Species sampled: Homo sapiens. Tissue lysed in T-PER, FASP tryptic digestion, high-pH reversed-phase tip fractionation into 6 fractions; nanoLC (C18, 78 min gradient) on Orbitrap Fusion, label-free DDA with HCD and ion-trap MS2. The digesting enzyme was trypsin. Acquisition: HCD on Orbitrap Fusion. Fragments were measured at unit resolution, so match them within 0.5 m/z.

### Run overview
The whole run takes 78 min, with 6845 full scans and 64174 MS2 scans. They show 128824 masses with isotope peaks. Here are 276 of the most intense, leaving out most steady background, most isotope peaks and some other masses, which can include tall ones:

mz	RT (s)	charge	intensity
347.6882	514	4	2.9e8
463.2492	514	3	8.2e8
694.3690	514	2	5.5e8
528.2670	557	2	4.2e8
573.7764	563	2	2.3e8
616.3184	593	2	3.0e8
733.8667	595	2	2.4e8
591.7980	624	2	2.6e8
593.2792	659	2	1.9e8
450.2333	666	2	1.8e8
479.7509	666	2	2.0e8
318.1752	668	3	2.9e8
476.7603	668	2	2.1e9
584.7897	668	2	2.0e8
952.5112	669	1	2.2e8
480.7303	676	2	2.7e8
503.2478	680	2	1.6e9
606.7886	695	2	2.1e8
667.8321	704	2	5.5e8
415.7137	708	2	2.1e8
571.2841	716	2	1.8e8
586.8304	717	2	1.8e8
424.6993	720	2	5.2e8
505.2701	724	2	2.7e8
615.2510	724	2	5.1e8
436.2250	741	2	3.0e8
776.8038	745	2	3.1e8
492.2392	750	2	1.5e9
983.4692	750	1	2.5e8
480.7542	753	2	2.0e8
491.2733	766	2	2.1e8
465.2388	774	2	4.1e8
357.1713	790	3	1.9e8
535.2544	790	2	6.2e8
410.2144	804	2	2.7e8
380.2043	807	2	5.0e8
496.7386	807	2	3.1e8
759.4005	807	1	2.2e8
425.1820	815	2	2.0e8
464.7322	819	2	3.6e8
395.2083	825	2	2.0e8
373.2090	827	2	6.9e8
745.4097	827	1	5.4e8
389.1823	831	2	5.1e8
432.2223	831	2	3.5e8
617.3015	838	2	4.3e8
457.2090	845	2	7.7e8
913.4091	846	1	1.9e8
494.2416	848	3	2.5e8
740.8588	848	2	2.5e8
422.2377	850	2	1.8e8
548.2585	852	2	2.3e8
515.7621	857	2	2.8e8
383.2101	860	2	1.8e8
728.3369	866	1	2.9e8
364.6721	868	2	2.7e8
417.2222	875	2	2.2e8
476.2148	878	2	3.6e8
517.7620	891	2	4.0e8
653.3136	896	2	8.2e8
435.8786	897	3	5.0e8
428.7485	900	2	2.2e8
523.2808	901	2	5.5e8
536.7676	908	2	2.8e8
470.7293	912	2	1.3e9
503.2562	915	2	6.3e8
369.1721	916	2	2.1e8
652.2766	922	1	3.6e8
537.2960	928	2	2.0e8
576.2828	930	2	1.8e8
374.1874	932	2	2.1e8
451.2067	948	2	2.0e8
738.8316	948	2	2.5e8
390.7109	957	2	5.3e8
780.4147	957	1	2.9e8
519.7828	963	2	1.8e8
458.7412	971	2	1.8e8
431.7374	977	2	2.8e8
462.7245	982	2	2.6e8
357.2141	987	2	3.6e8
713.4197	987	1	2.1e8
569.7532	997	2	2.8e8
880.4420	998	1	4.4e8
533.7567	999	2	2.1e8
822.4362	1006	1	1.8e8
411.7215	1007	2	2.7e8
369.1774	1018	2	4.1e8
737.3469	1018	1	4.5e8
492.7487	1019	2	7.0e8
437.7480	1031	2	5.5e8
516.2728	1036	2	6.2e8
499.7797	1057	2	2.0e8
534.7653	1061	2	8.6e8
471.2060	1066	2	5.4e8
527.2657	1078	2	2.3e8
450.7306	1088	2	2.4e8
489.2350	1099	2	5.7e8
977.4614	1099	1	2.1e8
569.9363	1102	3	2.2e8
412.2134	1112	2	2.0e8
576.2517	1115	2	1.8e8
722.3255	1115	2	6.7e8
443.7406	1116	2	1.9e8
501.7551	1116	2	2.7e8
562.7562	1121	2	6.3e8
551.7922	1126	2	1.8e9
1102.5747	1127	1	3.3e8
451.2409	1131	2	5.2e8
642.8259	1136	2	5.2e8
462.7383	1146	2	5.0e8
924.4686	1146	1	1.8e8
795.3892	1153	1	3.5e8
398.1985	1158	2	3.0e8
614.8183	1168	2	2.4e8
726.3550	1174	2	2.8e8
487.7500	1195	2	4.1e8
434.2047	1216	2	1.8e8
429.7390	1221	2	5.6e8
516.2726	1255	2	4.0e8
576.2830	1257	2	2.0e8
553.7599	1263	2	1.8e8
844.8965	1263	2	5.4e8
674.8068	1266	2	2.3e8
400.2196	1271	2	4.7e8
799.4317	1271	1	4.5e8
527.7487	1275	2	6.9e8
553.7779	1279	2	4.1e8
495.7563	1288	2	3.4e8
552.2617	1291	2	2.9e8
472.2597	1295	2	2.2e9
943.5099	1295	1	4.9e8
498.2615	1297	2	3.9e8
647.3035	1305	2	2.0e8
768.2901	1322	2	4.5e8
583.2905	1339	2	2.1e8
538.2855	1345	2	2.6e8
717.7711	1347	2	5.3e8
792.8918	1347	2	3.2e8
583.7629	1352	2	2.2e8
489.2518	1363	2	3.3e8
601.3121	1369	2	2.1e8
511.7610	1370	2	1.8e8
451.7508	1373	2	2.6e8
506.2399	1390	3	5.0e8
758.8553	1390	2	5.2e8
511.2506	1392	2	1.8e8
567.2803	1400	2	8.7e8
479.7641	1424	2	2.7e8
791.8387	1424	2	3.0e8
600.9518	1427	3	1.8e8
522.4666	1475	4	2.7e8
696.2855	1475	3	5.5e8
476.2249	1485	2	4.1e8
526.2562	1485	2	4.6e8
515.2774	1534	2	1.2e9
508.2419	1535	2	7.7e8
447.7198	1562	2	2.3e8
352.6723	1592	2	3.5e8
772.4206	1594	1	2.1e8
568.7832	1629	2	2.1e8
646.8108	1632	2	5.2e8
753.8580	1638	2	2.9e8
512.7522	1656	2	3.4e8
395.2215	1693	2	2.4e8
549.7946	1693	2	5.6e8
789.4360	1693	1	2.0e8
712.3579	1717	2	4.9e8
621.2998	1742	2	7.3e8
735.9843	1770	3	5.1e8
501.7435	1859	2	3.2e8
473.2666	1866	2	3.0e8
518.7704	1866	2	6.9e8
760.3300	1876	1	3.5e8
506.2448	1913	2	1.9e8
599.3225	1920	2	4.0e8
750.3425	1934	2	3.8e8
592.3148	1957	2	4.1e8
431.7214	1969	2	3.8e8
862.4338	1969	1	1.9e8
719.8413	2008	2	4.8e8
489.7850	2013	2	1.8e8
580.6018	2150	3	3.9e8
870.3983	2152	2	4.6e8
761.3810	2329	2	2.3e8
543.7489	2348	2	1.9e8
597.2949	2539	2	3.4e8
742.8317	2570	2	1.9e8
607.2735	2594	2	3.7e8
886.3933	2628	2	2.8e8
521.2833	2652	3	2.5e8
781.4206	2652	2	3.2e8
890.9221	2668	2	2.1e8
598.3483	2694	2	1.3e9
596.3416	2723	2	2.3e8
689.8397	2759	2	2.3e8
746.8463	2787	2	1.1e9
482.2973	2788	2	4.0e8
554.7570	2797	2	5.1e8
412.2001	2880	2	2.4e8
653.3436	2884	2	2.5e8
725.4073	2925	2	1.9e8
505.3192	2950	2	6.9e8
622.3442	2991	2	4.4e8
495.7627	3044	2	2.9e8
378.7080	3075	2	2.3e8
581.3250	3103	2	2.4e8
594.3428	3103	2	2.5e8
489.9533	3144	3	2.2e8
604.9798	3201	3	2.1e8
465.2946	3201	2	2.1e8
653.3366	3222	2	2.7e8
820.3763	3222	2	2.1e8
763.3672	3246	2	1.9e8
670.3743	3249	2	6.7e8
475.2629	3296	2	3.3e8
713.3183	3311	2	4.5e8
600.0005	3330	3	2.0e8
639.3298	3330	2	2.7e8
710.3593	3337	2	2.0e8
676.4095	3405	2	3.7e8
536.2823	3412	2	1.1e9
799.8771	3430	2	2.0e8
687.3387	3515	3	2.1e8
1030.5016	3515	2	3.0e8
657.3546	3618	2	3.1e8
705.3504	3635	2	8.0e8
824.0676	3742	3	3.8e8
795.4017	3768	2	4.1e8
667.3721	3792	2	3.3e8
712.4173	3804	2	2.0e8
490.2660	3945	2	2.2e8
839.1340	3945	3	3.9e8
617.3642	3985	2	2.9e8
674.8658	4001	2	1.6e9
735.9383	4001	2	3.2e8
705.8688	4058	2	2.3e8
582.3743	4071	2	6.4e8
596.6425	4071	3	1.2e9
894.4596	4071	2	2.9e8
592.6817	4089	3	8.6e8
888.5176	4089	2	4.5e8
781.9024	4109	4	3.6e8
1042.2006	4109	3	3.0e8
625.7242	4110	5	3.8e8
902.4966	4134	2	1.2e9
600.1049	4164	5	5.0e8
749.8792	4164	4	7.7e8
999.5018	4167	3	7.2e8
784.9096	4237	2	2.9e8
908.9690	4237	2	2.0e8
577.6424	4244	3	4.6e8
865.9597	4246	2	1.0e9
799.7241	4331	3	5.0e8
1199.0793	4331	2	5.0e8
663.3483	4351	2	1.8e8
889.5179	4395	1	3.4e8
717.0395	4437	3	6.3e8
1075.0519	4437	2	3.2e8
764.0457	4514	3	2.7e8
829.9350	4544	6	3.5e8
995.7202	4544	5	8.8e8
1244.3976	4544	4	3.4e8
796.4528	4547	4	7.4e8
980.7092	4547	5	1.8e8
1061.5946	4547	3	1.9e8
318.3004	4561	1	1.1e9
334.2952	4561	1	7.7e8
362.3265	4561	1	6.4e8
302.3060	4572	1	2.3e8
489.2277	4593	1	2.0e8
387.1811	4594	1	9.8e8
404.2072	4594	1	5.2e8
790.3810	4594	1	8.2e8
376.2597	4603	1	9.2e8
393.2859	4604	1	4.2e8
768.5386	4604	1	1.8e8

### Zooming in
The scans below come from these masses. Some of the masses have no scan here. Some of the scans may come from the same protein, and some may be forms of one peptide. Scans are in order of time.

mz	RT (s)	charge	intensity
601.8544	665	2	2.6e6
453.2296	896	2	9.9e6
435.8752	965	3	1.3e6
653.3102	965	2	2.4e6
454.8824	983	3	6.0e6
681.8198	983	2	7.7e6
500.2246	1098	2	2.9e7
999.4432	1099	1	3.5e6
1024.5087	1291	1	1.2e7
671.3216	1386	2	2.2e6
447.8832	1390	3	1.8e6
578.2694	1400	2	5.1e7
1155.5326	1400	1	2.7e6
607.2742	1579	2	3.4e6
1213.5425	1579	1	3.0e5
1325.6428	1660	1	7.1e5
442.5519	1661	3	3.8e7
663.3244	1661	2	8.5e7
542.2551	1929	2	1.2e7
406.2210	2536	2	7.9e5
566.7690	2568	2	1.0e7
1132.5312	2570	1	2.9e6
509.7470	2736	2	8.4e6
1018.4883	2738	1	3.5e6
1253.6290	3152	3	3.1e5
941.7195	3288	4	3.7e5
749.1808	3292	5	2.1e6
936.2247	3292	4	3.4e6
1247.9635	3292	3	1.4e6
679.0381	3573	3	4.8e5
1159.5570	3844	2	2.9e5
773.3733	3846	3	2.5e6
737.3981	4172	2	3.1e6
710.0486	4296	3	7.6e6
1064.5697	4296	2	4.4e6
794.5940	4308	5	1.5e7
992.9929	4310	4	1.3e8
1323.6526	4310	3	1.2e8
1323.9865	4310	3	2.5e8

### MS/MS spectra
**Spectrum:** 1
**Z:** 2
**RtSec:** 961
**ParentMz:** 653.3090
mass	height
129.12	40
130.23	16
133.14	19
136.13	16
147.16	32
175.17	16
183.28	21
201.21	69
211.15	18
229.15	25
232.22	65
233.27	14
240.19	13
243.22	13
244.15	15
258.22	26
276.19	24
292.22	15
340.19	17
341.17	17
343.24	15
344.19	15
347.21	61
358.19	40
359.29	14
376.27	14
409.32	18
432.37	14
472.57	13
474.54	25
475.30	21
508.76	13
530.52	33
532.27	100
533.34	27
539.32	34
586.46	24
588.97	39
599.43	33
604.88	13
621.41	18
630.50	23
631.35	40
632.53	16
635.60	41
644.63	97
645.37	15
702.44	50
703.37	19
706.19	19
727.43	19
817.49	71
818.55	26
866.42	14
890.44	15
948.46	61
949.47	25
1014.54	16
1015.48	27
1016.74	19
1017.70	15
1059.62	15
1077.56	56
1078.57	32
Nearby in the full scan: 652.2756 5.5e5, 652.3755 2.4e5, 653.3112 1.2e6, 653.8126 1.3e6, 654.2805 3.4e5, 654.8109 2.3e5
Marked peaks: 175.17 [y1 +R] | 232.22 [y2 +G] | 347.21 [y3 +D] | 475.30 [y4 +K] | 532.27 [y5 +G] | 631.35 [y6 +V] | 702.44 [y7 +A] | 817.49 [y8 +D] | 409.32 [y8++] | 948.46 [y9 +M] | 1077.56 [y10 +E] | 539.32 [y10++] | 588.97 [y11++ +V] | 229.15 [b2 +EV] | 358.19 [b3 +E] | 211.15 [b2-H2O] | 340.19 [b3-H2O] | 201.21 [a2] | 644.63 [precursor-H2O++] | 359.29 [b3 iso1] | 533.34 [y5 iso1] | 632.53 [y6 iso1] | 703.37 [y7 iso1] | 818.55 [y8 iso1] | 949.47 [y9 iso1] | 1078.57 [y10 iso1]
Call: EVEMDAVGKDGR
Conf.: almost certain
From: Carbamoyl-phosphate synthase [ammonia], mitochondrial (CPS1, P31327)

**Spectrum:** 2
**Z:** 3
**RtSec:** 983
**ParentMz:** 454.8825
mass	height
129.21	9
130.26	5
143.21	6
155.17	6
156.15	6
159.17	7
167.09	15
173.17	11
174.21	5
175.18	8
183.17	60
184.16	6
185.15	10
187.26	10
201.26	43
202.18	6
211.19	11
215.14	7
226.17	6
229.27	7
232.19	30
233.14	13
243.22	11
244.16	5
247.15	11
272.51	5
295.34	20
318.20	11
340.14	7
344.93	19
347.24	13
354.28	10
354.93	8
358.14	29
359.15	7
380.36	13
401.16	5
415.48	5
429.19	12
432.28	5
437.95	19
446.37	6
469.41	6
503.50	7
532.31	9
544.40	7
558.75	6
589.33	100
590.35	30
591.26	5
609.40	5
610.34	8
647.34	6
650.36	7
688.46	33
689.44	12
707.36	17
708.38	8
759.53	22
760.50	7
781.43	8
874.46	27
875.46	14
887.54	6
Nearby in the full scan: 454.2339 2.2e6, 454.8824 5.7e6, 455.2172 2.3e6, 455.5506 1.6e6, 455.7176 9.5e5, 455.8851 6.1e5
Compared with scan 1, the neutral mass is about 57.02 Da heavier. Shared peaks include scan 1's b2, b3, y1, y2 and y3. Moved by the same mass: scan 1's y4 to 532.31, y5 to 589.33, y6 to 688.46, y7 to 759.53, y8 to 874.46.
Marked peaks: 175.18 [y1 +R] | 232.19 [y2 +G] | 347.24 [y3 +D] | 532.31 [y4 +K(+57.02)] | 589.33 [y5 +G] | 295.34 [y5++] | 688.46 [y6 +V] | 344.93 [y6++] | 759.53 [y7 +A] | 380.36 [y7++] | 874.46 [y8 +D] | 437.95 [y8++] | 503.50 [y9++ +M] | 229.27 [b2 +EV] | 358.14 [b3 +E] | 215.14 [y2-NH3] | 211.19 [b2-H2O] | 201.26 [a2] | 359.15 [b3 iso1] | 590.35 [y5 iso1] | 689.44 [y6 iso1] | 760.50 [y7 iso1] | 875.46 [y8 iso1]
Call: EVEMDAVGK(+57.02)DGR
Conf.: more likely than not
From: Carbamoyl-phosphate synthase [ammonia], mitochondrial (CPS1, P31327), if the peptide is right

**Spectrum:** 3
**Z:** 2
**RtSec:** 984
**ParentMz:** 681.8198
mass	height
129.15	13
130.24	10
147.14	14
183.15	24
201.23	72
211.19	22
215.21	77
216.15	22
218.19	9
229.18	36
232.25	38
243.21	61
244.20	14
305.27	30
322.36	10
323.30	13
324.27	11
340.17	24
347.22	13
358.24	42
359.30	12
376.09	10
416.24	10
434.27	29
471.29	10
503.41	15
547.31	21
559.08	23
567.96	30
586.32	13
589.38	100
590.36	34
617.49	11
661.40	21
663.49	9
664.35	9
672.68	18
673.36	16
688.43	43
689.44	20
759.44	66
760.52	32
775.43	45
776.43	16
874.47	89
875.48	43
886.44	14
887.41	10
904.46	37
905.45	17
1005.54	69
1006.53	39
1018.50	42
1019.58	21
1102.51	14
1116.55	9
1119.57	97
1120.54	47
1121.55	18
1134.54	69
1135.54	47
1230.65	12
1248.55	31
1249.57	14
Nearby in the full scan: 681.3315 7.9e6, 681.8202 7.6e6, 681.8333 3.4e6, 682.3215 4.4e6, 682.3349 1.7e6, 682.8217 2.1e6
Compared with scan 1, the neutral mass is about 57.02 Da heavier. The peaks in common include scan 1's b2, b3, y2 and y3. Moved by the same mass: scan 1's y5 to 589.38, y6 to 688.43, y7 to 759.44, y8 to 874.47, y9 to 1005.54.
Marked peaks: 232.25 [y2 +GR] | 347.22 [y3 +D] | 589.38 [y5 +GK(+57.02)] | 688.43 [y6 +V] | 759.44 [y7 +A] | 874.47 [y8 +D] | 1005.54 [y9 +M] | 503.41 [y9++] | 1134.54 [y10 +E] | 567.96 [y10++] | 617.49 [y11++ +V] | 229.18 [b2 +EV] | 358.24 [b3 +E] | 215.21 [y2-NH3] | 1116.55 [y10-H2O] | 211.19 [b2-H2O] | 340.17 [b3-H2O] | 471.29 [b4-H2O] | 586.32 [b5-H2O] | 201.23 [a2] | 672.68 [precursor-H2O++] | 359.30 [b3 iso1] | 590.36 [y5 iso1] | 689.44 [y6 iso1] | 760.52 [y7 iso1] | 875.48 [y8 iso1] | 1006.53 [y9 iso1] | 1135.54 [y10 iso1]
Call: EVEMDAVGK(+57.02)DGR
Conf.: more likely than not
From: Carbamoyl-phosphate synthase [ammonia], mitochondrial (CPS1, P31327), if the peptide is right

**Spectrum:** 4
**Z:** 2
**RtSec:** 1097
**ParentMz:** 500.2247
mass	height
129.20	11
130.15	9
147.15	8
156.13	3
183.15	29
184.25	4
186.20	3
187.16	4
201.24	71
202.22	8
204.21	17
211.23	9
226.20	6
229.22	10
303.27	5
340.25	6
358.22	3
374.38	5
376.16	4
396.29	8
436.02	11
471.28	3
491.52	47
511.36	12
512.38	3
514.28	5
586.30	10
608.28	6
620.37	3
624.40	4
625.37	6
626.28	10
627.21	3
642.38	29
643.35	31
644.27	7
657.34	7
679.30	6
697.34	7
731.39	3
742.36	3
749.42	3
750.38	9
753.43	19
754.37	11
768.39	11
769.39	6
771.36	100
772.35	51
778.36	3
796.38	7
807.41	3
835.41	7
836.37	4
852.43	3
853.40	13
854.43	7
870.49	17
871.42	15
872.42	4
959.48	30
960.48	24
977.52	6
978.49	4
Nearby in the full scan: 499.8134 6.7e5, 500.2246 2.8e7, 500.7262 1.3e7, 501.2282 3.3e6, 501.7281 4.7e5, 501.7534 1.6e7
Relative to scan 1, this peptide measures about 306.17 Da lighter. Shared peaks include that scan's b2 and b3. Shifted by that mass, divided by the ion's charge: that scan's y8 to 511.36 (y5 here), y9 to 642.38 (y6 here), y10 to 771.36 (y7 here), y11++ to 436.02 (y8++ here).
Marked peaks: 147.15 [y1 +K] | 204.21 [y2 +G] | 303.27 [y3 +V] | 374.38 [y4 +A] | 511.36 [y5 +D(+21.98)] | 642.38 [y6 +M] | 771.36 [y7 +E] | 870.49 [y8 +V] | 436.02 [y8++] | 229.22 [b2 +EV] | 358.22 [b3 +E] | 626.28 [b5 +MD(+21.98)] | 697.34 [b6 +A] | 796.38 [b7 +V] | 853.40 [b8 +G] | 129.20 [y1-H2O] | 186.20 [y2-H2O] | 187.16 [y2-NH3] | 624.40 [y6-H2O] | 625.37 [y6-NH3] | 753.43 [y7-H2O] | 852.43 [y8-H2O] | 211.23 [b2-H2O] | 340.25 [b3-H2O] | 471.28 [b4-H2O] | 608.28 [b5-H2O] | 679.30 [b6-H2O] | 778.36 [b7-H2O] | 835.41 [b8-H2O] | 201.24 [a2] | 768.39 [a7] | 491.52 [precursor-H2O++] | 512.38 [y5 iso1] | 627.21 [b5 iso1] | 772.35 [y7 iso1] | 836.37 [b8-H2O iso1] | 854.43 [b8 iso1]
Call: EVEMDAVGK + a sodium ion in place of a proton (+21.982 Da) (site open)
Conf.: highly likely
From: Carbamoyl-phosphate synthase [ammonia], mitochondrial (CPS1, P31327)

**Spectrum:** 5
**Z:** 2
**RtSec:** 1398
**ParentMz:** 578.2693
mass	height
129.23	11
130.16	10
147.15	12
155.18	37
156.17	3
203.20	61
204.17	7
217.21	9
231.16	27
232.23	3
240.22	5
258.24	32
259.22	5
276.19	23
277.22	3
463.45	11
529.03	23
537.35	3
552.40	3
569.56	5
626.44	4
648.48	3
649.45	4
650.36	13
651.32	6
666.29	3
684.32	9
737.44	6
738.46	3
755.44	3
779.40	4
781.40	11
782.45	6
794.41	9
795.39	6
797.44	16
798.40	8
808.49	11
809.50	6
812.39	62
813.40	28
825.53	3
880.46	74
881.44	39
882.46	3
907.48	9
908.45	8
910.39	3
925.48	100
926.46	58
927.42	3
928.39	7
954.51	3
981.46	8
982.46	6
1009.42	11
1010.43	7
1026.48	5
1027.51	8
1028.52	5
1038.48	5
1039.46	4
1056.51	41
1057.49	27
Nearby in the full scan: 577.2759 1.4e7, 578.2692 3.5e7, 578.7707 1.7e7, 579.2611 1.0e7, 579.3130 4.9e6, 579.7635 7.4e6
Marked peaks: 147.15 [y1 +K] | 276.19 [y2 +E] | 755.44 [y6] | 812.39 [y7 +G] | 925.48 [y8 +I] | 463.45 [y8++] | 1056.51 [y9 +M] | 529.03 [y9++] | 231.16 [b2 +VM] | 880.46 [b8] | 1009.42 [b9 +E] | 129.23 [y1-H2O] | 737.44 [y6-H2O] | 794.41 [y7-H2O] | 907.48 [y8-H2O] | 1038.48 [y9-H2O] | 203.20 [a2] | 981.46 [a9] | 738.46 [y6-H2O iso1] | 813.40 [y7 iso1] | 881.44 [b8 iso1] | 926.46 [y8 iso1] | 1010.43 [b9 iso1] | 1057.49 [y9 iso1]
Call: VMIGENVDEK plus a sodium ion in place of a proton (+21.982 Da), site not determined
Conf.: highly likely
From: Carbamoyl-phosphate synthase [ammonia], mitochondrial (CPS1, P31327)

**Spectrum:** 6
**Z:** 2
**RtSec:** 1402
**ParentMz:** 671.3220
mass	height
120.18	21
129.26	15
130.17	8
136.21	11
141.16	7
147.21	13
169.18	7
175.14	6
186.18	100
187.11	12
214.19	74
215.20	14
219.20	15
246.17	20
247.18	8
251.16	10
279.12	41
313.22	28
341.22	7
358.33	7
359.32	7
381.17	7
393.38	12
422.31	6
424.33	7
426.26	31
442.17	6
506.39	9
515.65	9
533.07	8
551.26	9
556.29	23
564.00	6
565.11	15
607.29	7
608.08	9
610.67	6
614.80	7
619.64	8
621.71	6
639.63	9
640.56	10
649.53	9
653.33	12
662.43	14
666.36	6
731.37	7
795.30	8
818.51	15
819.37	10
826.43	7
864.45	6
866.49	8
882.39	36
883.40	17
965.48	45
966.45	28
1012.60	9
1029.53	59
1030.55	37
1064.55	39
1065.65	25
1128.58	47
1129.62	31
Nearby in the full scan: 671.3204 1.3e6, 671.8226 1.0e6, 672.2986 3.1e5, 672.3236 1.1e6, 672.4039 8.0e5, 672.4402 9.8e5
Marked peaks: 147.21 [y1 +K] | 422.31 [y3 +M(+15.99)K] | 551.26 [y4 +E] | 666.36 [y5 +D] | 795.30 [y6 +E] | 882.39 [y7 +S] | 1029.53 [y8 +F] | 1128.58 [y9 +V] | 565.11 [y9++] | 214.19 [b2 +NV] | 313.22 [b3 +V] | 864.45 [y7-H2O] | 506.39 [y8-H2O++] | 186.18 [a2] | 662.43 [precursor-H2O++] | 120.18 [immonium F] | 883.40 [y7 iso1] | 1030.55 [y8 iso1] | 1129.62 [y9 iso1]
Call: NVVFSEDEM(+15.99)KK
Conf.: almost certain
From: Carbamoyl-phosphate synthase [ammonia], mitochondrial (CPS1, P31327)

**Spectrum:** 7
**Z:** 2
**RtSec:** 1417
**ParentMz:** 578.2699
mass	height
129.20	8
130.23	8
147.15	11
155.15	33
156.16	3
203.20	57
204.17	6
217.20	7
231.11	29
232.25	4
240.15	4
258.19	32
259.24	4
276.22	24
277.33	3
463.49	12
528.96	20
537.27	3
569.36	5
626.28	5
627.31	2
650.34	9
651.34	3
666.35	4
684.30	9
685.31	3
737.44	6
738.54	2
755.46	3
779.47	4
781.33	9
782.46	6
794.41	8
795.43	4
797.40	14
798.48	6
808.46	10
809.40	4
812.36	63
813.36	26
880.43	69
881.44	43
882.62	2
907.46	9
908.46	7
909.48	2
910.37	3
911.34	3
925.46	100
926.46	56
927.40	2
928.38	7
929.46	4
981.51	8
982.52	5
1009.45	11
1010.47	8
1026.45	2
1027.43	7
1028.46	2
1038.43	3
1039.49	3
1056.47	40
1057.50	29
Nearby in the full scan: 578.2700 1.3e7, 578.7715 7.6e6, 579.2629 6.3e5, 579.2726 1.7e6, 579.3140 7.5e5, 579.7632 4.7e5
The same precursor as scan 5 and at about the same time. A modification may sit on another residue here, which would move the fragments between the two sites. Shared peaks include that scan's y1, y2, y6, y7, y8, y8++, y9 and y9++.
Marked peaks: 147.15 [y1 +K] | 276.22 [y2 +E] | 755.46 [y6] | 812.36 [y7 +G] | 925.46 [y8 +I] | 463.49 [y8++] | 1056.47 [y9 +M] | 528.96 [y9++] | 231.11 [b2 +VM] | 666.35 [b6] | 880.43 [b8 +VD] | 1009.45 [b9 +E] | 129.20 [y1-H2O] | 258.19 [y2-H2O] | 794.41 [y7-H2O] | 907.46 [y8-H2O] | 1038.43 [y9-H2O] | 203.20 [a2] | 981.51 [a9] | 569.36 [precursor-H2O++] | 813.36 [y7 iso1] | 881.44 [b8 iso1] | 926.46 [y8 iso1] | 1010.47 [b9 iso1] | 1057.50 [y9 iso1]
Call: VMIGENVDEK, carrying a sodium ion in place of a proton (+21.982 Da) at an undetermined site
Conf.: highly likely
From: Carbamoyl-phosphate synthase [ammonia], mitochondrial (CPS1, P31327)

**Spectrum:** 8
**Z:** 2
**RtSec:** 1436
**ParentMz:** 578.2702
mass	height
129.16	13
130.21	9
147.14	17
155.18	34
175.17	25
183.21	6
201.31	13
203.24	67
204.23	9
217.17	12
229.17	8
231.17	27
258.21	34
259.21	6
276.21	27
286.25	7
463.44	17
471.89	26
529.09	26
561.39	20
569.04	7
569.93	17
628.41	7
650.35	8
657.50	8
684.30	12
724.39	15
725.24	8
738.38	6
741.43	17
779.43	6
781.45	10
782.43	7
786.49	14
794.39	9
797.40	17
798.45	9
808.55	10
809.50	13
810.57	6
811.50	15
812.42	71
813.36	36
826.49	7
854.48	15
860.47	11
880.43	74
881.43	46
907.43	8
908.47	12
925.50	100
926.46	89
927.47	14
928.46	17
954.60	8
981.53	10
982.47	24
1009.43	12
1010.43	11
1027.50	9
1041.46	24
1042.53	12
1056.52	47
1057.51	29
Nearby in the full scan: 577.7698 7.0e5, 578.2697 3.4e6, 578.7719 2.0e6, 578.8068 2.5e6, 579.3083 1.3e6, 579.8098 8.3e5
Same precursor as scan 7 and at about the same time. Shared peaks include that scan's b8, b9, y1, y2, y7, y8, y8++ and y9.
Marked peaks: 147.14 [y1 +K] | 276.21 [y2 +E] | 812.42 [y7] | 925.50 [y8 +I] | 463.44 [y8++] | 1056.52 [y9 +M] | 231.17 [b2 +VM] | 880.43 [b8] | 1009.43 [b9 +E] | 129.16 [y1-H2O] | 258.21 [y2-H2O] | 738.38 [y6-NH3] | 794.39 [y7-H2O] | 907.43 [y8-H2O] | 908.47 [y8-NH3] | 203.24 [a2] | 981.53 [a9] | 813.36 [y7 iso1] | 881.43 [b8 iso1] | 1057.51 [y9 iso1]
Call: VMIGENVDEK, carrying a sodium ion in place of a proton (+21.982 Da) at an undetermined site
Conf.: highly likely
From: Carbamoyl-phosphate synthase [ammonia], mitochondrial (CPS1, P31327)

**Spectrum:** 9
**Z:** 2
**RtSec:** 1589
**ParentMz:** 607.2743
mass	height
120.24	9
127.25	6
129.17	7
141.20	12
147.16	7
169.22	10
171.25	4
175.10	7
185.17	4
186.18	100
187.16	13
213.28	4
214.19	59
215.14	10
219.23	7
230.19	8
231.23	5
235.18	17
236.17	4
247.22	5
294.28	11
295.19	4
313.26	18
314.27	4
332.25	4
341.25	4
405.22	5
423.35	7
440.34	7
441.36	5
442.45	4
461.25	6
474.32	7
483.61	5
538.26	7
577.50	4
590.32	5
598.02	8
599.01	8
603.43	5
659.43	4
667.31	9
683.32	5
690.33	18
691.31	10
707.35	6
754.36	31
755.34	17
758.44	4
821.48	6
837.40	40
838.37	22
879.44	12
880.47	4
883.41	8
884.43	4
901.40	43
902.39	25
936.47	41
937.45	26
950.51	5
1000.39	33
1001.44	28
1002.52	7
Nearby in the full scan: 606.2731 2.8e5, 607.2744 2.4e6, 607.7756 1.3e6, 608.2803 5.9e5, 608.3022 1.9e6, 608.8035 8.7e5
Relative to scan 6, the neutral mass is about 128.10 Da lighter. The peaks in common include that scan's b2, b3 and y1. Shifted by that mass: that scan's y3 to 294.28 (y2 here), y4 to 423.35 (y3 here), y5 to 538.26 (y4 here), y6 to 667.31 (y5 here), y7 to 754.36 (y6 here).
Marked peaks: 147.16 [y1 +K] | 294.28 [y2 +M(+15.99)] | 423.35 [y3 +E] | 538.26 [y4 +D] | 667.31 [y5 +E] | 754.36 [y6 +S] | 901.40 [y7 +F] | 1000.39 [y8 +V] | 214.19 [b2 +NV] | 313.26 [b3 +V] | 129.17 [y1-H2O] | 405.22 [y3-H2O] | 883.41 [y7-H2O] | 659.43 [b6-NH3] | 186.18 [a2] | 120.24 [immonium F] | 755.34 [y6 iso1] | 902.39 [y7 iso1]
Call: NVVFSEDEM(+15.99)K
Conf.: almost certain
From: Carbamoyl-phosphate synthase [ammonia], mitochondrial (CPS1, P31327)

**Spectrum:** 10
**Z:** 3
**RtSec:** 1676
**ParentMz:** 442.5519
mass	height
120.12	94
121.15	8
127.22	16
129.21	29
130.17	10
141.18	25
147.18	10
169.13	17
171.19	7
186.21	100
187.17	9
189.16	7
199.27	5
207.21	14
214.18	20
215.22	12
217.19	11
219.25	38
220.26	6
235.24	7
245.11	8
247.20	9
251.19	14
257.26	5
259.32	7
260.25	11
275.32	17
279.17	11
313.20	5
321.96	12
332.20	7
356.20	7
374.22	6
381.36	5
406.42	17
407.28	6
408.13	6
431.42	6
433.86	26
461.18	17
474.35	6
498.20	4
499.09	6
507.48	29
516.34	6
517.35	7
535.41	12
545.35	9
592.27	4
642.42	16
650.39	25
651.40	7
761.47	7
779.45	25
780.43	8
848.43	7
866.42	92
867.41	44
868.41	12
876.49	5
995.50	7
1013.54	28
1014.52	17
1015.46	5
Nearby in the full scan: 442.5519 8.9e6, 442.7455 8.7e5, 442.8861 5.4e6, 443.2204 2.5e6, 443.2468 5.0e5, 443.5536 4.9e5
Compared with scan 6, the neutral mass is about 16.00 Da lighter. Recurring here: that scan's b2, b3 and y1. Shifted by that mass: that scan's y3 to 406.42, y4 to 535.41, y5 to 650.39, y6 to 779.45, y7 to 866.42.
Marked peaks: 147.18 [y1 +K] | 275.32 [y2 +K] | 406.42 [y3 +M] | 535.41 [y4 +E] | 650.39 [y5 +D] | 779.45 [y6 +E] | 866.42 [y7 +S] | 433.86 [y7++] | 1013.54 [y8 +F] | 507.48 [y8++] | 214.18 [b2 +NV] | 313.20 [b3 +V] | 461.18 [b8++] | 129.21 [y1-H2O] | 257.26 [y2-H2O] | 761.47 [y6-H2O] | 381.36 [y6-H2O++] | 848.43 [y7-H2O] | 995.50 [y8-H2O] | 186.21 [a2] | 120.12 [immonium F] | 407.28 [y3 iso1] | 651.40 [y5 iso1] | 780.43 [y6 iso1] | 867.41 [y7 iso1] | 1014.52 [y8 iso1]
Call: NVVFSEDEMKK
Conf.: almost certain
From: Carbamoyl-phosphate synthase [ammonia], mitochondrial (CPS1, P31327)

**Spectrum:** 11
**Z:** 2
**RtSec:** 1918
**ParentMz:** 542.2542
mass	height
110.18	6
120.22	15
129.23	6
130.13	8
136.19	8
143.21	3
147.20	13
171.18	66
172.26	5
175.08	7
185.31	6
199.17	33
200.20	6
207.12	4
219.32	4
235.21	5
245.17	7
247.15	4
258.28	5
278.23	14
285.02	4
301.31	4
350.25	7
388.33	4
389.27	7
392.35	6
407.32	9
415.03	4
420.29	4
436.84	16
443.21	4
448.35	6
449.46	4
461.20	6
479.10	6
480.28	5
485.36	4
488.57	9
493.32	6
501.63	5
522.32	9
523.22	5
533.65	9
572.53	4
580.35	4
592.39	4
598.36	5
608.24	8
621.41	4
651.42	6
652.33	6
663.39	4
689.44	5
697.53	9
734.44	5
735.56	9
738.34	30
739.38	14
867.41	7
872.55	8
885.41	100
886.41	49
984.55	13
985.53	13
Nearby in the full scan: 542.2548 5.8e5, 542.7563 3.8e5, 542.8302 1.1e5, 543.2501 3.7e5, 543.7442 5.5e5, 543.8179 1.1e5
Marked peaks: 147.20 [y1 +K] | 278.23 [y2 +M] | 407.32 [y3 +E] | 522.32 [y4 +D] | 651.42 [y5 +E] | 738.34 [y6 +S] | 885.41 [y7 +F] | 443.21 [y7++] | 984.55 [y8 +V] | 199.17 [b2 +VV] | 129.23 [y1-H2O] | 130.13 [y1-NH3] | 389.27 [y3-H2O] | 867.41 [y7-H2O] | 171.18 [a2] | 533.65 [precursor-H2O++] | 120.22 [immonium F] | 739.38 [y6 iso1] | 886.41 [y7 iso1]
Call: VVFSEDEMK
Conf.: almost certain
From: Carbamoyl-phosphate synthase [ammonia], mitochondrial (CPS1, P31327)

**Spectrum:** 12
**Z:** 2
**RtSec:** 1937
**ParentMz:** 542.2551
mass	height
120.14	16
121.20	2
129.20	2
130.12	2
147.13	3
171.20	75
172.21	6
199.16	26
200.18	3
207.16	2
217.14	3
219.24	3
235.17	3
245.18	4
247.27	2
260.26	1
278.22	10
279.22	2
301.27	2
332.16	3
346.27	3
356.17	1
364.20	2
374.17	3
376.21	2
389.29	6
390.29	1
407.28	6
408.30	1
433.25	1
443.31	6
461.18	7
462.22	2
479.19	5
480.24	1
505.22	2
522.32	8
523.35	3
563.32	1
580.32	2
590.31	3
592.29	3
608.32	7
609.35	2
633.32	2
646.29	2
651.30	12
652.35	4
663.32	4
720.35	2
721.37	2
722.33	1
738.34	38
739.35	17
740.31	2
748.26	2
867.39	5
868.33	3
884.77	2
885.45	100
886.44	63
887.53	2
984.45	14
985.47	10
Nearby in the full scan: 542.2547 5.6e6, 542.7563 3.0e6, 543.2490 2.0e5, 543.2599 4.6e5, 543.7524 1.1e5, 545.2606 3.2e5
Same precursor as scan 11 and at about the same time. Shared peaks include that scan's y2, y3, y4, y5, y6, y7, y7++ and y8.
Marked peaks: 147.13 [y1 +K] | 278.22 [y2 +M] | 407.28 [y3 +E] | 522.32 [y4 +D] | 651.30 [y5 +E] | 738.34 [y6 +S] | 885.45 [y7 +F] | 443.31 [y7++] | 984.45 [y8 +V] | 199.16 [b2 +VV] | 346.27 [b3 +F] | 433.25 [b4 +S] | 129.20 [y1-H2O] | 389.29 [y3-H2O] | 633.32 [y5-H2O] | 720.35 [y6-H2O] | 867.39 [y7-H2O] | 171.20 [a2] | 120.14 [immonium F] | 408.30 [y3 iso1] | 523.35 [y4 iso1] | 652.35 [y5 iso1] | 739.35 [y6 iso1] | 886.44 [y7 iso1] | 985.47 [y8 iso1]
Call: VVFSEDEMK
Conf.: almost certain
From: Carbamoyl-phosphate synthase [ammonia], mitochondrial (CPS1, P31327)

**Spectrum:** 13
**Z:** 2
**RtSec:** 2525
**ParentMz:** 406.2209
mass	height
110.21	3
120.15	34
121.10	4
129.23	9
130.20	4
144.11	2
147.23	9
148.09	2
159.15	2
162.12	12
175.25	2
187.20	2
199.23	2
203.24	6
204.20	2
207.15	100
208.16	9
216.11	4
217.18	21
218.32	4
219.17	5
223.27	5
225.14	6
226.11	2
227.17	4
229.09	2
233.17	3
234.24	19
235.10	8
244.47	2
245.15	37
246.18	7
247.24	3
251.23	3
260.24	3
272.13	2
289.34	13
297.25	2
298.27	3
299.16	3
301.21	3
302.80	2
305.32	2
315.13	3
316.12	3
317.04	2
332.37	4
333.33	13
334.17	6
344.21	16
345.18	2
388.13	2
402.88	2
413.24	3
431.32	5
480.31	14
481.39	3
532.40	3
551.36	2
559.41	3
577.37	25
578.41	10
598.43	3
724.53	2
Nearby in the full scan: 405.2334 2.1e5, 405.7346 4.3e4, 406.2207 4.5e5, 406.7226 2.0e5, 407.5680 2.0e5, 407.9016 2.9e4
Marked peaks: 147.23 [y1 +K] | 234.24 [y2 +S] | 333.33 [y3 +V] | 480.31 [y4 +F] | 577.37 [y5 +P] | 289.34 [y5++] | 724.53 [y6 +F] | 332.37 [b3 +SFP] | 578.41 [b5 +FV] | 129.23 [y1-H2O] | 559.41 [y5-H2O] | 207.15 [a2] | 217.18 [b2-H2O or y2-NH3] | 120.15 [immonium F] | 481.39 [y4 iso1]
Call: SFPFVSK
Conf.: almost certain
From: Carbamoyl-phosphate synthase [ammonia], mitochondrial (CPS1, P31327) (or a close relative)

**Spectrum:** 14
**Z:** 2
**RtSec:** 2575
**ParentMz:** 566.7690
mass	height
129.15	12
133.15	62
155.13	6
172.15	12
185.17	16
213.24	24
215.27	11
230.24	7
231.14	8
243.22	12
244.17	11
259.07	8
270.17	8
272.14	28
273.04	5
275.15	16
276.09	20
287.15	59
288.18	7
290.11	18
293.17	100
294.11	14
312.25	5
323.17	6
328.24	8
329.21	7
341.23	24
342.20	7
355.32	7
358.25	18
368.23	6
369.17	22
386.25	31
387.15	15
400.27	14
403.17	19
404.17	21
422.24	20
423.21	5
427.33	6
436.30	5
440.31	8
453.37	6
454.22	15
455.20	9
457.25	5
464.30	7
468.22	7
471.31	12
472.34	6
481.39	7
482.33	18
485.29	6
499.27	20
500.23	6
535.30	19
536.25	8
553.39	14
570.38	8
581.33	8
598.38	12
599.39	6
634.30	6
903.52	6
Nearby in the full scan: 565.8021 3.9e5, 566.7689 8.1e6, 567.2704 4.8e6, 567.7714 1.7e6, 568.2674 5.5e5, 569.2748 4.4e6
Marked peaks: 133.15 [y1 +N] | 293.17 [y2 +C(+57.02)] | 422.24 [y3 +E] | 535.30 [y4 +I] | 634.30 [y5 +V] | 172.15 [b2 +GN] | 287.15 [b3 +D] | 386.25 [b4 +V] | 499.27 [b5 +L] | 598.38 [b6 +V] | 275.15 [y2-H2O] | 276.09 [y2-NH3] | 404.17 [y3-H2O] | 155.13 [b2-NH3] | 270.17 [b3-NH3] | 368.23 [b4-H2O] | 369.17 [b4-NH3] | 481.39 [b5-H2O] | 482.33 [b5-NH3] | 581.33 [b6-NH3] | 358.25 [a4] | 471.31 [a5] | 570.38 [a6] | 423.21 [y3 iso1] | 500.23 [b5 iso1] | 536.25 [y4 iso1] | 599.39 [b6 iso1]
Call: GNDVLVIEC(+57.02)N
Conf.: almost certain
From: Carbamoyl-phosphate synthase [ammonia], mitochondrial (CPS1, P31327)

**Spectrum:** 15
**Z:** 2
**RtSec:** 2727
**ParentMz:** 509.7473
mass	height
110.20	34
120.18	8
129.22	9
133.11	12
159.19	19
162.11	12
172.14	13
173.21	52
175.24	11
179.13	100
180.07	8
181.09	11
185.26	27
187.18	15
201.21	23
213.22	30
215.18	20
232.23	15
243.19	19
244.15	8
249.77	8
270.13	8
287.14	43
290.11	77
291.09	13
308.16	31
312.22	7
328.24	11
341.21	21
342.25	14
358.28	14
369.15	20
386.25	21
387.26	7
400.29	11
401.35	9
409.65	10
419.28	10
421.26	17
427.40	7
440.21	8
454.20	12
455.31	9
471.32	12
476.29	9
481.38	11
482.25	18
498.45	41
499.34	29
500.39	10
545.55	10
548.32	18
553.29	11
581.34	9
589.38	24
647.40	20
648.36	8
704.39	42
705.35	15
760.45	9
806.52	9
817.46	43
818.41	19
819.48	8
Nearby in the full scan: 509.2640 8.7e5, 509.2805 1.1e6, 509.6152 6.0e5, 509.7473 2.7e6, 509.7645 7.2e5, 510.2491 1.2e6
Against scan 14, this peptide measures about 114.04 Da lighter. Recurring here: scan 14's b2, b3 and b4. Moved by the same mass: scan 14's y2 to 179.13 (y1 here), y3 to 308.16 (y2 here), y4 to 421.26 (y3 here).
Marked peaks: 179.13 [y1 +C(+57.02)] | 308.16 [y2 +E] | 421.26 [y3 +I] | 172.14 [b2 +GN] | 287.14 [b3 +D] | 386.25 [b4 +V] | 290.11 [y2-H2O] | 270.13 [b3-NH3] | 481.38 [b5-H2O] | 482.25 [b5-NH3] | 581.34 [b6-NH3] | 471.32 [a5] | 387.26 [b4 iso1]
Call: GNDVLVIEC(+57.02)
Conf.: almost certain
From: Carbamoyl-phosphate synthase [ammonia], mitochondrial (CPS1, P31327)

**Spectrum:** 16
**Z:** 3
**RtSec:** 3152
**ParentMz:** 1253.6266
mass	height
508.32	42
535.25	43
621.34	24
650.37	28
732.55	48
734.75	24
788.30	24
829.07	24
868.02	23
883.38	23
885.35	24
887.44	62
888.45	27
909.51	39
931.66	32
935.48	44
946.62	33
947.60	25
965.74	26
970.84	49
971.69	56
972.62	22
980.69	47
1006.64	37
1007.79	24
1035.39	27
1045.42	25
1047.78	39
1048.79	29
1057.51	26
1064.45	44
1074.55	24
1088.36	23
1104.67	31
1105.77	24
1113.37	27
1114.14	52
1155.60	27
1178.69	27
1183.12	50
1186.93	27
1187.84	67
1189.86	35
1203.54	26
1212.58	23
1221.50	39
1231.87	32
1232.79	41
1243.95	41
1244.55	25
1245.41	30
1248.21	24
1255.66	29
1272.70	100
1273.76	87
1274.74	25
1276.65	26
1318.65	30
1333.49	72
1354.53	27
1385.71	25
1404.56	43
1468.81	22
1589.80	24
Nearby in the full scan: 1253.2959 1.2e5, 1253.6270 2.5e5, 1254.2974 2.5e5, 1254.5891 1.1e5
Marked peaks: 732.55 [y7] | 946.62 [y9 +TI] | 1074.55 [y10 +Q] | 1272.70 [y12 +PT] | 1385.71 [y13 +L] | 909.51 [y17++] | 1221.50 [y24++] | 508.32 [b5] | 621.34 [b6 +I] | 885.35 [b17++] | 970.84 [b19++ +GD] | 1006.64 [b20++ +A] | 1186.93 [b23++ +TLM(+15.99)] | 1243.95 [b24++ +L] | 1255.66 [y12-NH3] | 947.60 [y9 iso1] | 1273.76 [y12 iso1]
Call: VISHAISEHVEDAGVHSGDATLM(+15.99)LPTQTISQGAIEK with an M+1 precursor
Conf.: more likely than not
From: Carbamoyl-phosphate synthase [ammonia], mitochondrial (CPS1, P31327), if the peptide is right

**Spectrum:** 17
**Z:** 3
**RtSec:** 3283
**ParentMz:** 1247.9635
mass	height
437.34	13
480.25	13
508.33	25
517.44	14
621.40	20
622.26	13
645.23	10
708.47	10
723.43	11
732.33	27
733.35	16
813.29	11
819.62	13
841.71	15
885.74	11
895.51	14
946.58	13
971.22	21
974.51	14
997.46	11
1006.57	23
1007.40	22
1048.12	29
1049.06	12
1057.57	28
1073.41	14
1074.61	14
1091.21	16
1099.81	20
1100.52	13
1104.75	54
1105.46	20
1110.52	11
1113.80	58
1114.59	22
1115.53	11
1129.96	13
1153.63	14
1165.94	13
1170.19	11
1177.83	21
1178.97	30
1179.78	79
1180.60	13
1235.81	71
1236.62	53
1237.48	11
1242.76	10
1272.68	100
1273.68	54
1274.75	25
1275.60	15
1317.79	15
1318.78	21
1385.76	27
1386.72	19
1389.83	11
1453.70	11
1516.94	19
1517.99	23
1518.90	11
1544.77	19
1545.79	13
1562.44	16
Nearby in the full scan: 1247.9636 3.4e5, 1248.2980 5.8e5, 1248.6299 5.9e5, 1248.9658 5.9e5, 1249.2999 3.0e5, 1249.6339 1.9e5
Marked peaks: 517.44 [y5] | 645.23 [y6 +Q] | 732.33 [y7 +S] | 946.58 [y9 +TI] | 1074.61 [y10 +Q] | 1272.68 [y12 +PT] | 1385.76 [y13 +L] | 1516.94 [y14 +M] | 1099.81 [y21++] | 1177.83 [y23++ +GV] | 1453.70 [y28++] | 1517.99 [y29++ +E] | 437.34 [b4] | 508.33 [b5 +A] | 621.40 [b6 +I] | 708.47 [b7 +S] | 974.51 [b9 +EH] | 1317.79 [b12 +VED] | 723.43 [b14++ +AG] | 1544.77 [b15 +V] | 971.22 [b19++] | 1006.57 [b20++ +A] | 1113.80 [b22++ +TL] | 1178.97 [b23++ +M] | 1235.81 [b24++ +L] | 997.46 [b20-H2O++] | 1048.12 [b21-H2O++] | 1104.75 [b22-H2O++] | 1170.19 [b23-H2O++] | 1389.83 [b27-H2O++] | 733.35 [y7 iso1] | 1273.68 [y12 iso1] | 1386.72 [y13 iso1] | 1545.79 [b15 iso1]
Call: VISHAISEHVEDAGVHSGDATLMLPTQTISQGAIEK
Conf.: almost certain
From: Carbamoyl-phosphate synthase [ammonia], mitochondrial (CPS1, P31327)

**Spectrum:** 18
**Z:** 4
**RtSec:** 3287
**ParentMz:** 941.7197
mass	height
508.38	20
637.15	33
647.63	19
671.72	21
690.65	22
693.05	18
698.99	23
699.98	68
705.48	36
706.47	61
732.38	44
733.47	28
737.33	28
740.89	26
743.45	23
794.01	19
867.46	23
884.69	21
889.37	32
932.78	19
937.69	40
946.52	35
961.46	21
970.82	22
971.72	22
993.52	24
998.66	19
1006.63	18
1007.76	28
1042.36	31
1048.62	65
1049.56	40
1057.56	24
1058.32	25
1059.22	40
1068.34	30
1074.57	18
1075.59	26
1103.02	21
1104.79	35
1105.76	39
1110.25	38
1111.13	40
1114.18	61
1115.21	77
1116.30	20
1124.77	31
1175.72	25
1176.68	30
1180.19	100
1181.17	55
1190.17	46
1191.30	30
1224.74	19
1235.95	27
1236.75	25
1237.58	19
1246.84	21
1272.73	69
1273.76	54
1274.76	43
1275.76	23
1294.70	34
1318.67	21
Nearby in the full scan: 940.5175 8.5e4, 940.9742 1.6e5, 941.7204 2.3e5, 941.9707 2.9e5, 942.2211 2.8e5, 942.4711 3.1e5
Marked peaks: -
Call: unassigned

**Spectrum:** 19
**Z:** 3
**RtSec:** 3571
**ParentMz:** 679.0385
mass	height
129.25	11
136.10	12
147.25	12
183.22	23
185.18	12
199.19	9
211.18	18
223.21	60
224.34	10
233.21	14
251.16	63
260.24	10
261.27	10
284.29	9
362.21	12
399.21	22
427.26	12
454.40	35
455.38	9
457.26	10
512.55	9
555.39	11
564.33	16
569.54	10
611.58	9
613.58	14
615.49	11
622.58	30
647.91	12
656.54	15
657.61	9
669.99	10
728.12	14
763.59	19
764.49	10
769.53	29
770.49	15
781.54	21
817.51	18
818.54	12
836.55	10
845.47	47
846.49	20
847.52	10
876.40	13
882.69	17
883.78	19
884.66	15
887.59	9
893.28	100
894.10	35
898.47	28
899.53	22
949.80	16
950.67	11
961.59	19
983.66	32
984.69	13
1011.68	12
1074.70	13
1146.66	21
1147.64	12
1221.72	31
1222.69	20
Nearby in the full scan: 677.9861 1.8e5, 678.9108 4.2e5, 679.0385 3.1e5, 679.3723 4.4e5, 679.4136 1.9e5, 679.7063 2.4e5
Marked peaks: 147.25 [y1 +K] | 260.24 [y2 +I] | 898.47 [y8] | 1011.68 [y9 +I] | 1221.72 [y11 +PI] | 611.58 [y11++] | 893.28 [y16++] | 949.80 [y17++ +L] | 251.16 [b2 +HL] | 569.54 [b10++] | 233.21 [b2-H2O] | 223.21 [a2] | 136.10 [immonium Y] | 1222.69 [y11 iso1]
Call: HLPTLDHPIIPADYVAIK with a sodium ion in place of a proton (+21.982 Da); the site is not settled
Conf.: less likely
From: Carbamoyl-phosphate synthase [ammonia], mitochondrial (CPS1, P31327), if the peptide is right

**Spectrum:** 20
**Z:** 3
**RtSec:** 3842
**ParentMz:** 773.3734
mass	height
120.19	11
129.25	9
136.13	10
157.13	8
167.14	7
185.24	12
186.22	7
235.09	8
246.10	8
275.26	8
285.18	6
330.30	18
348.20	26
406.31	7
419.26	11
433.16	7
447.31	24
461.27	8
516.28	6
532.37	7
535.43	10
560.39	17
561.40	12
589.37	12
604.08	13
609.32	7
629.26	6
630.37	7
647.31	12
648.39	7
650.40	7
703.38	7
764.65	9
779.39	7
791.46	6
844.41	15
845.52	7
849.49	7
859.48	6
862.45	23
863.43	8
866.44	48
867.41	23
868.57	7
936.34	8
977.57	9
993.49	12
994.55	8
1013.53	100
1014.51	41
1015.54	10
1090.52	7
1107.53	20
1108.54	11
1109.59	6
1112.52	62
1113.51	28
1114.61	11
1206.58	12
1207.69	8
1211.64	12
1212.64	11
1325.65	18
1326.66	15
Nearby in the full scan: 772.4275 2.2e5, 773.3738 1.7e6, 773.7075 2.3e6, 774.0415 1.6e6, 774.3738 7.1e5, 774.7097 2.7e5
Relative to scan 10, this peptide measures about 992.46 Da heavier. The peaks in common include scan 10's y2, y3, y4, y5, y6, y7 and y8. Shifted by that mass: scan 10's b2 to 1206.58 (b12 here).
Marked peaks: 275.26 [y2 +KK] | 406.31 [y3 +M] | 535.43 [y4 +E] | 650.40 [y5 +D] | 779.39 [y6 +E] | 866.44 [y7 +S] | 1013.53 [y8 +F] | 1112.52 [y9 +V] | 1211.64 [y10 +V] | 1325.65 [y11 +N] | 764.65 [y13++ +AM] | 936.34 [y17++] | 185.24 [b2 +PS] | 348.20 [b3 +Y] | 447.31 [b4 +V] | 560.39 [b5 +L] | 647.31 [b6 +S] | 791.46 [b8 +GS] | 862.45 [b9 +A] | 993.49 [b10 +M] | 1107.53 [b11 +N] | 1206.58 [b12 +V] | 604.08 [b12++] | 849.49 [y7-NH3] | 167.14 [b2-H2O] | 844.41 [b9-H2O] | 1090.52 [b11-NH3] | 157.13 [a2] | 419.26 [a4] | 532.37 [a5] | 120.19 [immonium F] | 136.13 [immonium Y] | 845.52 [b9-H2O iso1] | 863.43 [b9 iso1] | 867.41 [y7 iso1] | 994.55 [b10 iso1] | 1014.51 [y8 iso1] | 1108.54 [b11 iso1] | 1113.51 [y9 iso1] | 1207.69 [b12 iso1] | 1212.64 [y10 iso1] | 1326.66 [y11 iso1]
Call: PSYVLSGSAMNVVFSEDEMKK
Conf.: almost certain
From: Carbamoyl-phosphate synthase [ammonia], mitochondrial (CPS1, P31327)

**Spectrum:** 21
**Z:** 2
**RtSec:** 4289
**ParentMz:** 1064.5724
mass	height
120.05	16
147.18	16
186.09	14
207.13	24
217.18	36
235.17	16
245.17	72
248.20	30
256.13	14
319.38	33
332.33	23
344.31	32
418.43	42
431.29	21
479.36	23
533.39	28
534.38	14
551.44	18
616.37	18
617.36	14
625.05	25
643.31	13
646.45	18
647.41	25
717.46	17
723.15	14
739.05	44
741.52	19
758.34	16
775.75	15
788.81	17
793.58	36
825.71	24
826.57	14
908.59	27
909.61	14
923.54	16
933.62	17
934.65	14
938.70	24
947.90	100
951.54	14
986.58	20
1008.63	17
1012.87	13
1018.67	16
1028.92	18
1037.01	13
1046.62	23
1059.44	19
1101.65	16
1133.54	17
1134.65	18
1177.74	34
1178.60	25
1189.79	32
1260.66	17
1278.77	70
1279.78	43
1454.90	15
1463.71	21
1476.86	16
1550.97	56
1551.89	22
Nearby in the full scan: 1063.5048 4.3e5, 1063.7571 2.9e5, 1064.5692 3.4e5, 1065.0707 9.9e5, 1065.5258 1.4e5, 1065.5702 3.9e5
Compared with scan 13, this peptide measures about 1316.70 Da heavier. The peaks in common include that scan's b3 and y1. Shifted by that mass, divided by the ion's charge: that scan's y2 to 1550.97 (y14 here), y5++ to 947.90 (y17++ here).
Marked peaks: 147.18 [y1 +K] | 248.20 [y2 +T] | 319.38 [y3 +A] | 418.43 [y4 +V] | 533.39 [y5 +D] | 646.45 [y6 +I] | 793.58 [y7 +F] | 908.59 [y8 +D] | 1177.74 [y11 +LGV] | 1278.77 [y12 +T] | 1550.97 [y14 +SK(+57.02)] | 825.71 [y15++ +V] | 947.90 [y17++ +PF] | 235.17 [b2 +SF] | 332.33 [b3 +P] | 479.36 [b4 +F] | 951.54 [b8] | 217.18 [b2-H2O] | 647.41 [b6-H2O] | 933.62 [b8-H2O] | 207.13 [a2] | 923.54 [a8] | 1454.90 [a13] | 1046.62 [y10-H2O or b9-H2O] | 120.05 [immonium F] | 909.61 [y8 iso1] | 1178.60 [y11 iso1] | 1279.78 [y12 iso1] | 1551.89 [y14 iso1]
Call: SFPFVSK(+57.02)TLGVDFIDVATK
Conf.: highly likely
From: Carbamoyl-phosphate synthase [ammonia], mitochondrial (CPS1, P31327)

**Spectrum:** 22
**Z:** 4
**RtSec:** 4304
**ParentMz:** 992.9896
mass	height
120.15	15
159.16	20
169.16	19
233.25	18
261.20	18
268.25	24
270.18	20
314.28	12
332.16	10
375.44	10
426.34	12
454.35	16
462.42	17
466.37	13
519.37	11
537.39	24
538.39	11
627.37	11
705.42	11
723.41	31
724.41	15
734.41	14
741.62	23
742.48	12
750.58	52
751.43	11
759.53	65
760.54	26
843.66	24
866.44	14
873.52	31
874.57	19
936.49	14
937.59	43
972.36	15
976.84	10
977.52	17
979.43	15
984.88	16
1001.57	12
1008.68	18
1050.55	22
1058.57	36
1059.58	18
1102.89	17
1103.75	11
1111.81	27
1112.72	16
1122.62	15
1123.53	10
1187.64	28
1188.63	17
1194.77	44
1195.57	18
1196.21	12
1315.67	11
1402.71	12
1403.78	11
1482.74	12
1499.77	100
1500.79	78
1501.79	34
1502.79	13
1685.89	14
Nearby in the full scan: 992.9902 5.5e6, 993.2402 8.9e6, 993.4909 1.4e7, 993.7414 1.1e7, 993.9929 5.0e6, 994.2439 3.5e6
Marked peaks: 462.42 [y4] | 759.53 [y7 +PSL] | 873.52 [y8 +N] | 1001.57 [y9 +Q] | 1058.57 [y10 +G] | 1187.64 [y11 +E] | 1315.67 [y12 +Q] | 1402.71 [y13 +S] | 1499.77 [y14 +P] | 750.58 [y14++] | 1685.89 [y15 +W] | 843.66 [y15++] | 976.84 [y18++ +PVA] | 1111.81 [y21++ +PAT] | 261.20 [b2 +LF] | 332.16 [b3 +A] | 734.41 [b7] | 936.49 [b9 +SD] | 1122.62 [b10 +W] | 270.18 [y2-H2O] | 1482.74 [y14-NH3] | 314.28 [b3-H2O] | 233.25 [a2] | 120.15 [immonium F] | 159.16 [immonium W] | 760.54 [y7 iso1] | 874.57 [y8 iso1] | 1059.58 [y10 iso1] | 1123.53 [b10 iso1] | 1188.63 [y11 iso1] | 1403.78 [y13 iso1] | 1500.79 [y14 iso1]
Call: LFATEATSDWLNANNVPATPVAWPSQEGQNPSLSSIR
Conf.: almost certain
From: Carbamoyl-phosphate synthase [ammonia], mitochondrial (CPS1, P31327)

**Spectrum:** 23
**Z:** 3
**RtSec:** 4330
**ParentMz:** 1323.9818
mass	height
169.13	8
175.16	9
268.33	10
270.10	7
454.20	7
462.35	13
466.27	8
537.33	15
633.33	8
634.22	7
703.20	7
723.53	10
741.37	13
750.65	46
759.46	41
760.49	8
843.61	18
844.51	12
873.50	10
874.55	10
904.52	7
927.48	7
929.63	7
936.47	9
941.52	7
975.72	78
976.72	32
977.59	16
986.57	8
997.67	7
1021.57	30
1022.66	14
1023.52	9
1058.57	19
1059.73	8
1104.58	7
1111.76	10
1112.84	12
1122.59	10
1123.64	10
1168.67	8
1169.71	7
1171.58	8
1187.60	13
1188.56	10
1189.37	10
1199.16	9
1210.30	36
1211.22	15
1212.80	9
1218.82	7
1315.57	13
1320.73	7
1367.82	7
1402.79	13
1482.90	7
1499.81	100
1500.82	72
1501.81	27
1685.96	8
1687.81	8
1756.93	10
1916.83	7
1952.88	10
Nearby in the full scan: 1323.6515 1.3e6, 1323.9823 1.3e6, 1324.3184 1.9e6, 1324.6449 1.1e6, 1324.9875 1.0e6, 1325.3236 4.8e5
Marked peaks: 175.16 [y1 +R] | 462.35 [y4 +SSI] | 759.46 [y7 +PSL] | 873.50 [y8 +N] | 1058.57 [y10 +GQ] | 1187.60 [y11 +E] | 1315.57 [y12 +Q] | 1402.79 [y13 +S] | 1499.81 [y14 +P] | 750.65 [y14++] | 1685.96 [y15 +W] | 843.61 [y15++] | 1756.93 [y16 +A] | 1952.88 [y18 +PV] | 1111.76 [y21++ +PAT] | 1218.82 [y23++ +N(+0.98)V] | 633.33 [b6] | 936.47 [b9 +TSD] | 1122.59 [b10 +W] | 1916.83 [b18] | 1104.58 [b10-H2O] | 741.37 [y7-H2O or y14-H2O++] | 760.49 [y7 iso1] | 1059.73 [y10 iso1] | 1188.56 [y11 iso1] | 1500.82 [y14 iso1]
Call: LFATEATSDWLNANN(+0.98)VPATPVAWPSQEGQNPSLSSIR
Conf.: less likely
Next best: LFATEATSDWLN(+0.98)ANNVPATPVAWPSQEGQNPSLSSIR - less likely; LFATEATSDWLNAN(+0.98)NVPATPVAWPSQEGQNPSLSSIR - less likely; LFATEATSDWLNANNVPATPVAWPSQEGQNPSLSSIR with an M+1 precursor - less likely
From: Carbamoyl-phosphate synthase [ammonia], mitochondrial (CPS1, P31327)

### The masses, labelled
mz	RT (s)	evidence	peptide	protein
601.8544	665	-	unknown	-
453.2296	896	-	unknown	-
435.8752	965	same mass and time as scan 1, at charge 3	EVEMDAVGKDGR	CPS1
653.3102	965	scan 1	EVEMDAVGKDGR	CPS1
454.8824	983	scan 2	EVEMDAVGK(+57.02)DGR (uncertain)	CPS1, if the peptide is right
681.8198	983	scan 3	EVEMDAVGK(+57.02)DGR (uncertain)	CPS1, if the peptide is right
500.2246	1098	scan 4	EVEMDAVGK with a sodium ion in place of a proton (+21.982 Da); the site is not settled	CPS1
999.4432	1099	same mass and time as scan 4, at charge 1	EVEMDAVGK, carrying a sodium ion in place of a proton (+21.982 Da) at an undetermined site	CPS1
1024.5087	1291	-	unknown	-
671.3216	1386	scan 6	NVVFSEDEM(+15.99)KK	CPS1
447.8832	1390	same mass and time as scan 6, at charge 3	NVVFSEDEM(+15.99)KK	CPS1
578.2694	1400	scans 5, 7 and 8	VMIGENVDEK plus a sodium ion in place of a proton (+21.982 Da), site not determined	CPS1
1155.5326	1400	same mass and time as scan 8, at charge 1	VMIGENVDEK, carrying a sodium ion in place of a proton (+21.982 Da) at an undetermined site	CPS1
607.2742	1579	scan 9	NVVFSEDEM(+15.99)K	CPS1
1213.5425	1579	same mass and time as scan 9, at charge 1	NVVFSEDEM(+15.99)K	CPS1
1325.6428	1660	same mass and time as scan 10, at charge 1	NVVFSEDEMKK	CPS1
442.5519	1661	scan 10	NVVFSEDEMKK	CPS1
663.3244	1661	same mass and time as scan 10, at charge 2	NVVFSEDEMKK	CPS1
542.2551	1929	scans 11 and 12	VVFSEDEMK	CPS1
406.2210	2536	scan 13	SFPFVSK	CPS1 (or a close relative)
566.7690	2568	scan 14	GNDVLVIEC(+57.02)N	CPS1
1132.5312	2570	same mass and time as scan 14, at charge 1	GNDVLVIEC(+57.02)N	CPS1
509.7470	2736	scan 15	GNDVLVIEC(+57.02)	CPS1
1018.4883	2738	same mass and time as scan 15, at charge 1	GNDVLVIEC(+57.02)	CPS1
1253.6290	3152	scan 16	VISHAISEHVEDAGVHSGDATLM(+15.99)LPTQTISQGAIEK with an M+1 precursor (uncertain)	CPS1, if the peptide is right
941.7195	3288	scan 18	unknown	-
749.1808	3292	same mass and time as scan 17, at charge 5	VISHAISEHVEDAGVHSGDATLMLPTQTISQGAIEK	CPS1
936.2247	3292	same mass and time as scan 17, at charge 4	VISHAISEHVEDAGVHSGDATLMLPTQTISQGAIEK	CPS1
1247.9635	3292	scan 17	VISHAISEHVEDAGVHSGDATLMLPTQTISQGAIEK	CPS1
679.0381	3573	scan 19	HLPTLDHPIIPADYVAIK with a sodium ion in place of a proton (+21.982 Da) (unlocalised) (only a guess)	CPS1, if the peptide is right
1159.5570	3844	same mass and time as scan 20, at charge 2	PSYVLSGSAMNVVFSEDEMKK	CPS1
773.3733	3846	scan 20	PSYVLSGSAMNVVFSEDEMKK	CPS1
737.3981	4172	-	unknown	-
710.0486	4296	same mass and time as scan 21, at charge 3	SFPFVSK(+57.02)TLGVDFIDVATK	CPS1
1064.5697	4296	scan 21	SFPFVSK(+57.02)TLGVDFIDVATK	CPS1
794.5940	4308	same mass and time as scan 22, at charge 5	LFATEATSDWLNANNVPATPVAWPSQEGQNPSLSSIR	CPS1
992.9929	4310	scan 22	LFATEATSDWLNANNVPATPVAWPSQEGQNPSLSSIR	CPS1
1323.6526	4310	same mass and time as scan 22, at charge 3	LFATEATSDWLNANNVPATPVAWPSQEGQNPSLSSIR	CPS1
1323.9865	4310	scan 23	LFATEATSDWLNANN(+0.98)VPATPVAWPSQEGQNPSLSSIR (modification uncertain)	CPS1

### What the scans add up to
- Scans 1, 4, 5, 6, 7, 8, 9, 10, 11, 12, 13, 14, 15, 17, 20, 21, 22 and 23: 13 peptides of Carbamoyl-phosphate synthase [ammonia], mitochondrial (CPS1, P31327). These scans cover residues 1130-1150, 1175-1222, 1248-1257, 1263-1291 and 1388-1424 of its 1500 residues. 1 of the peptides could also come from a close relative. Scans 2, 3, 16 and 19 may belong here too.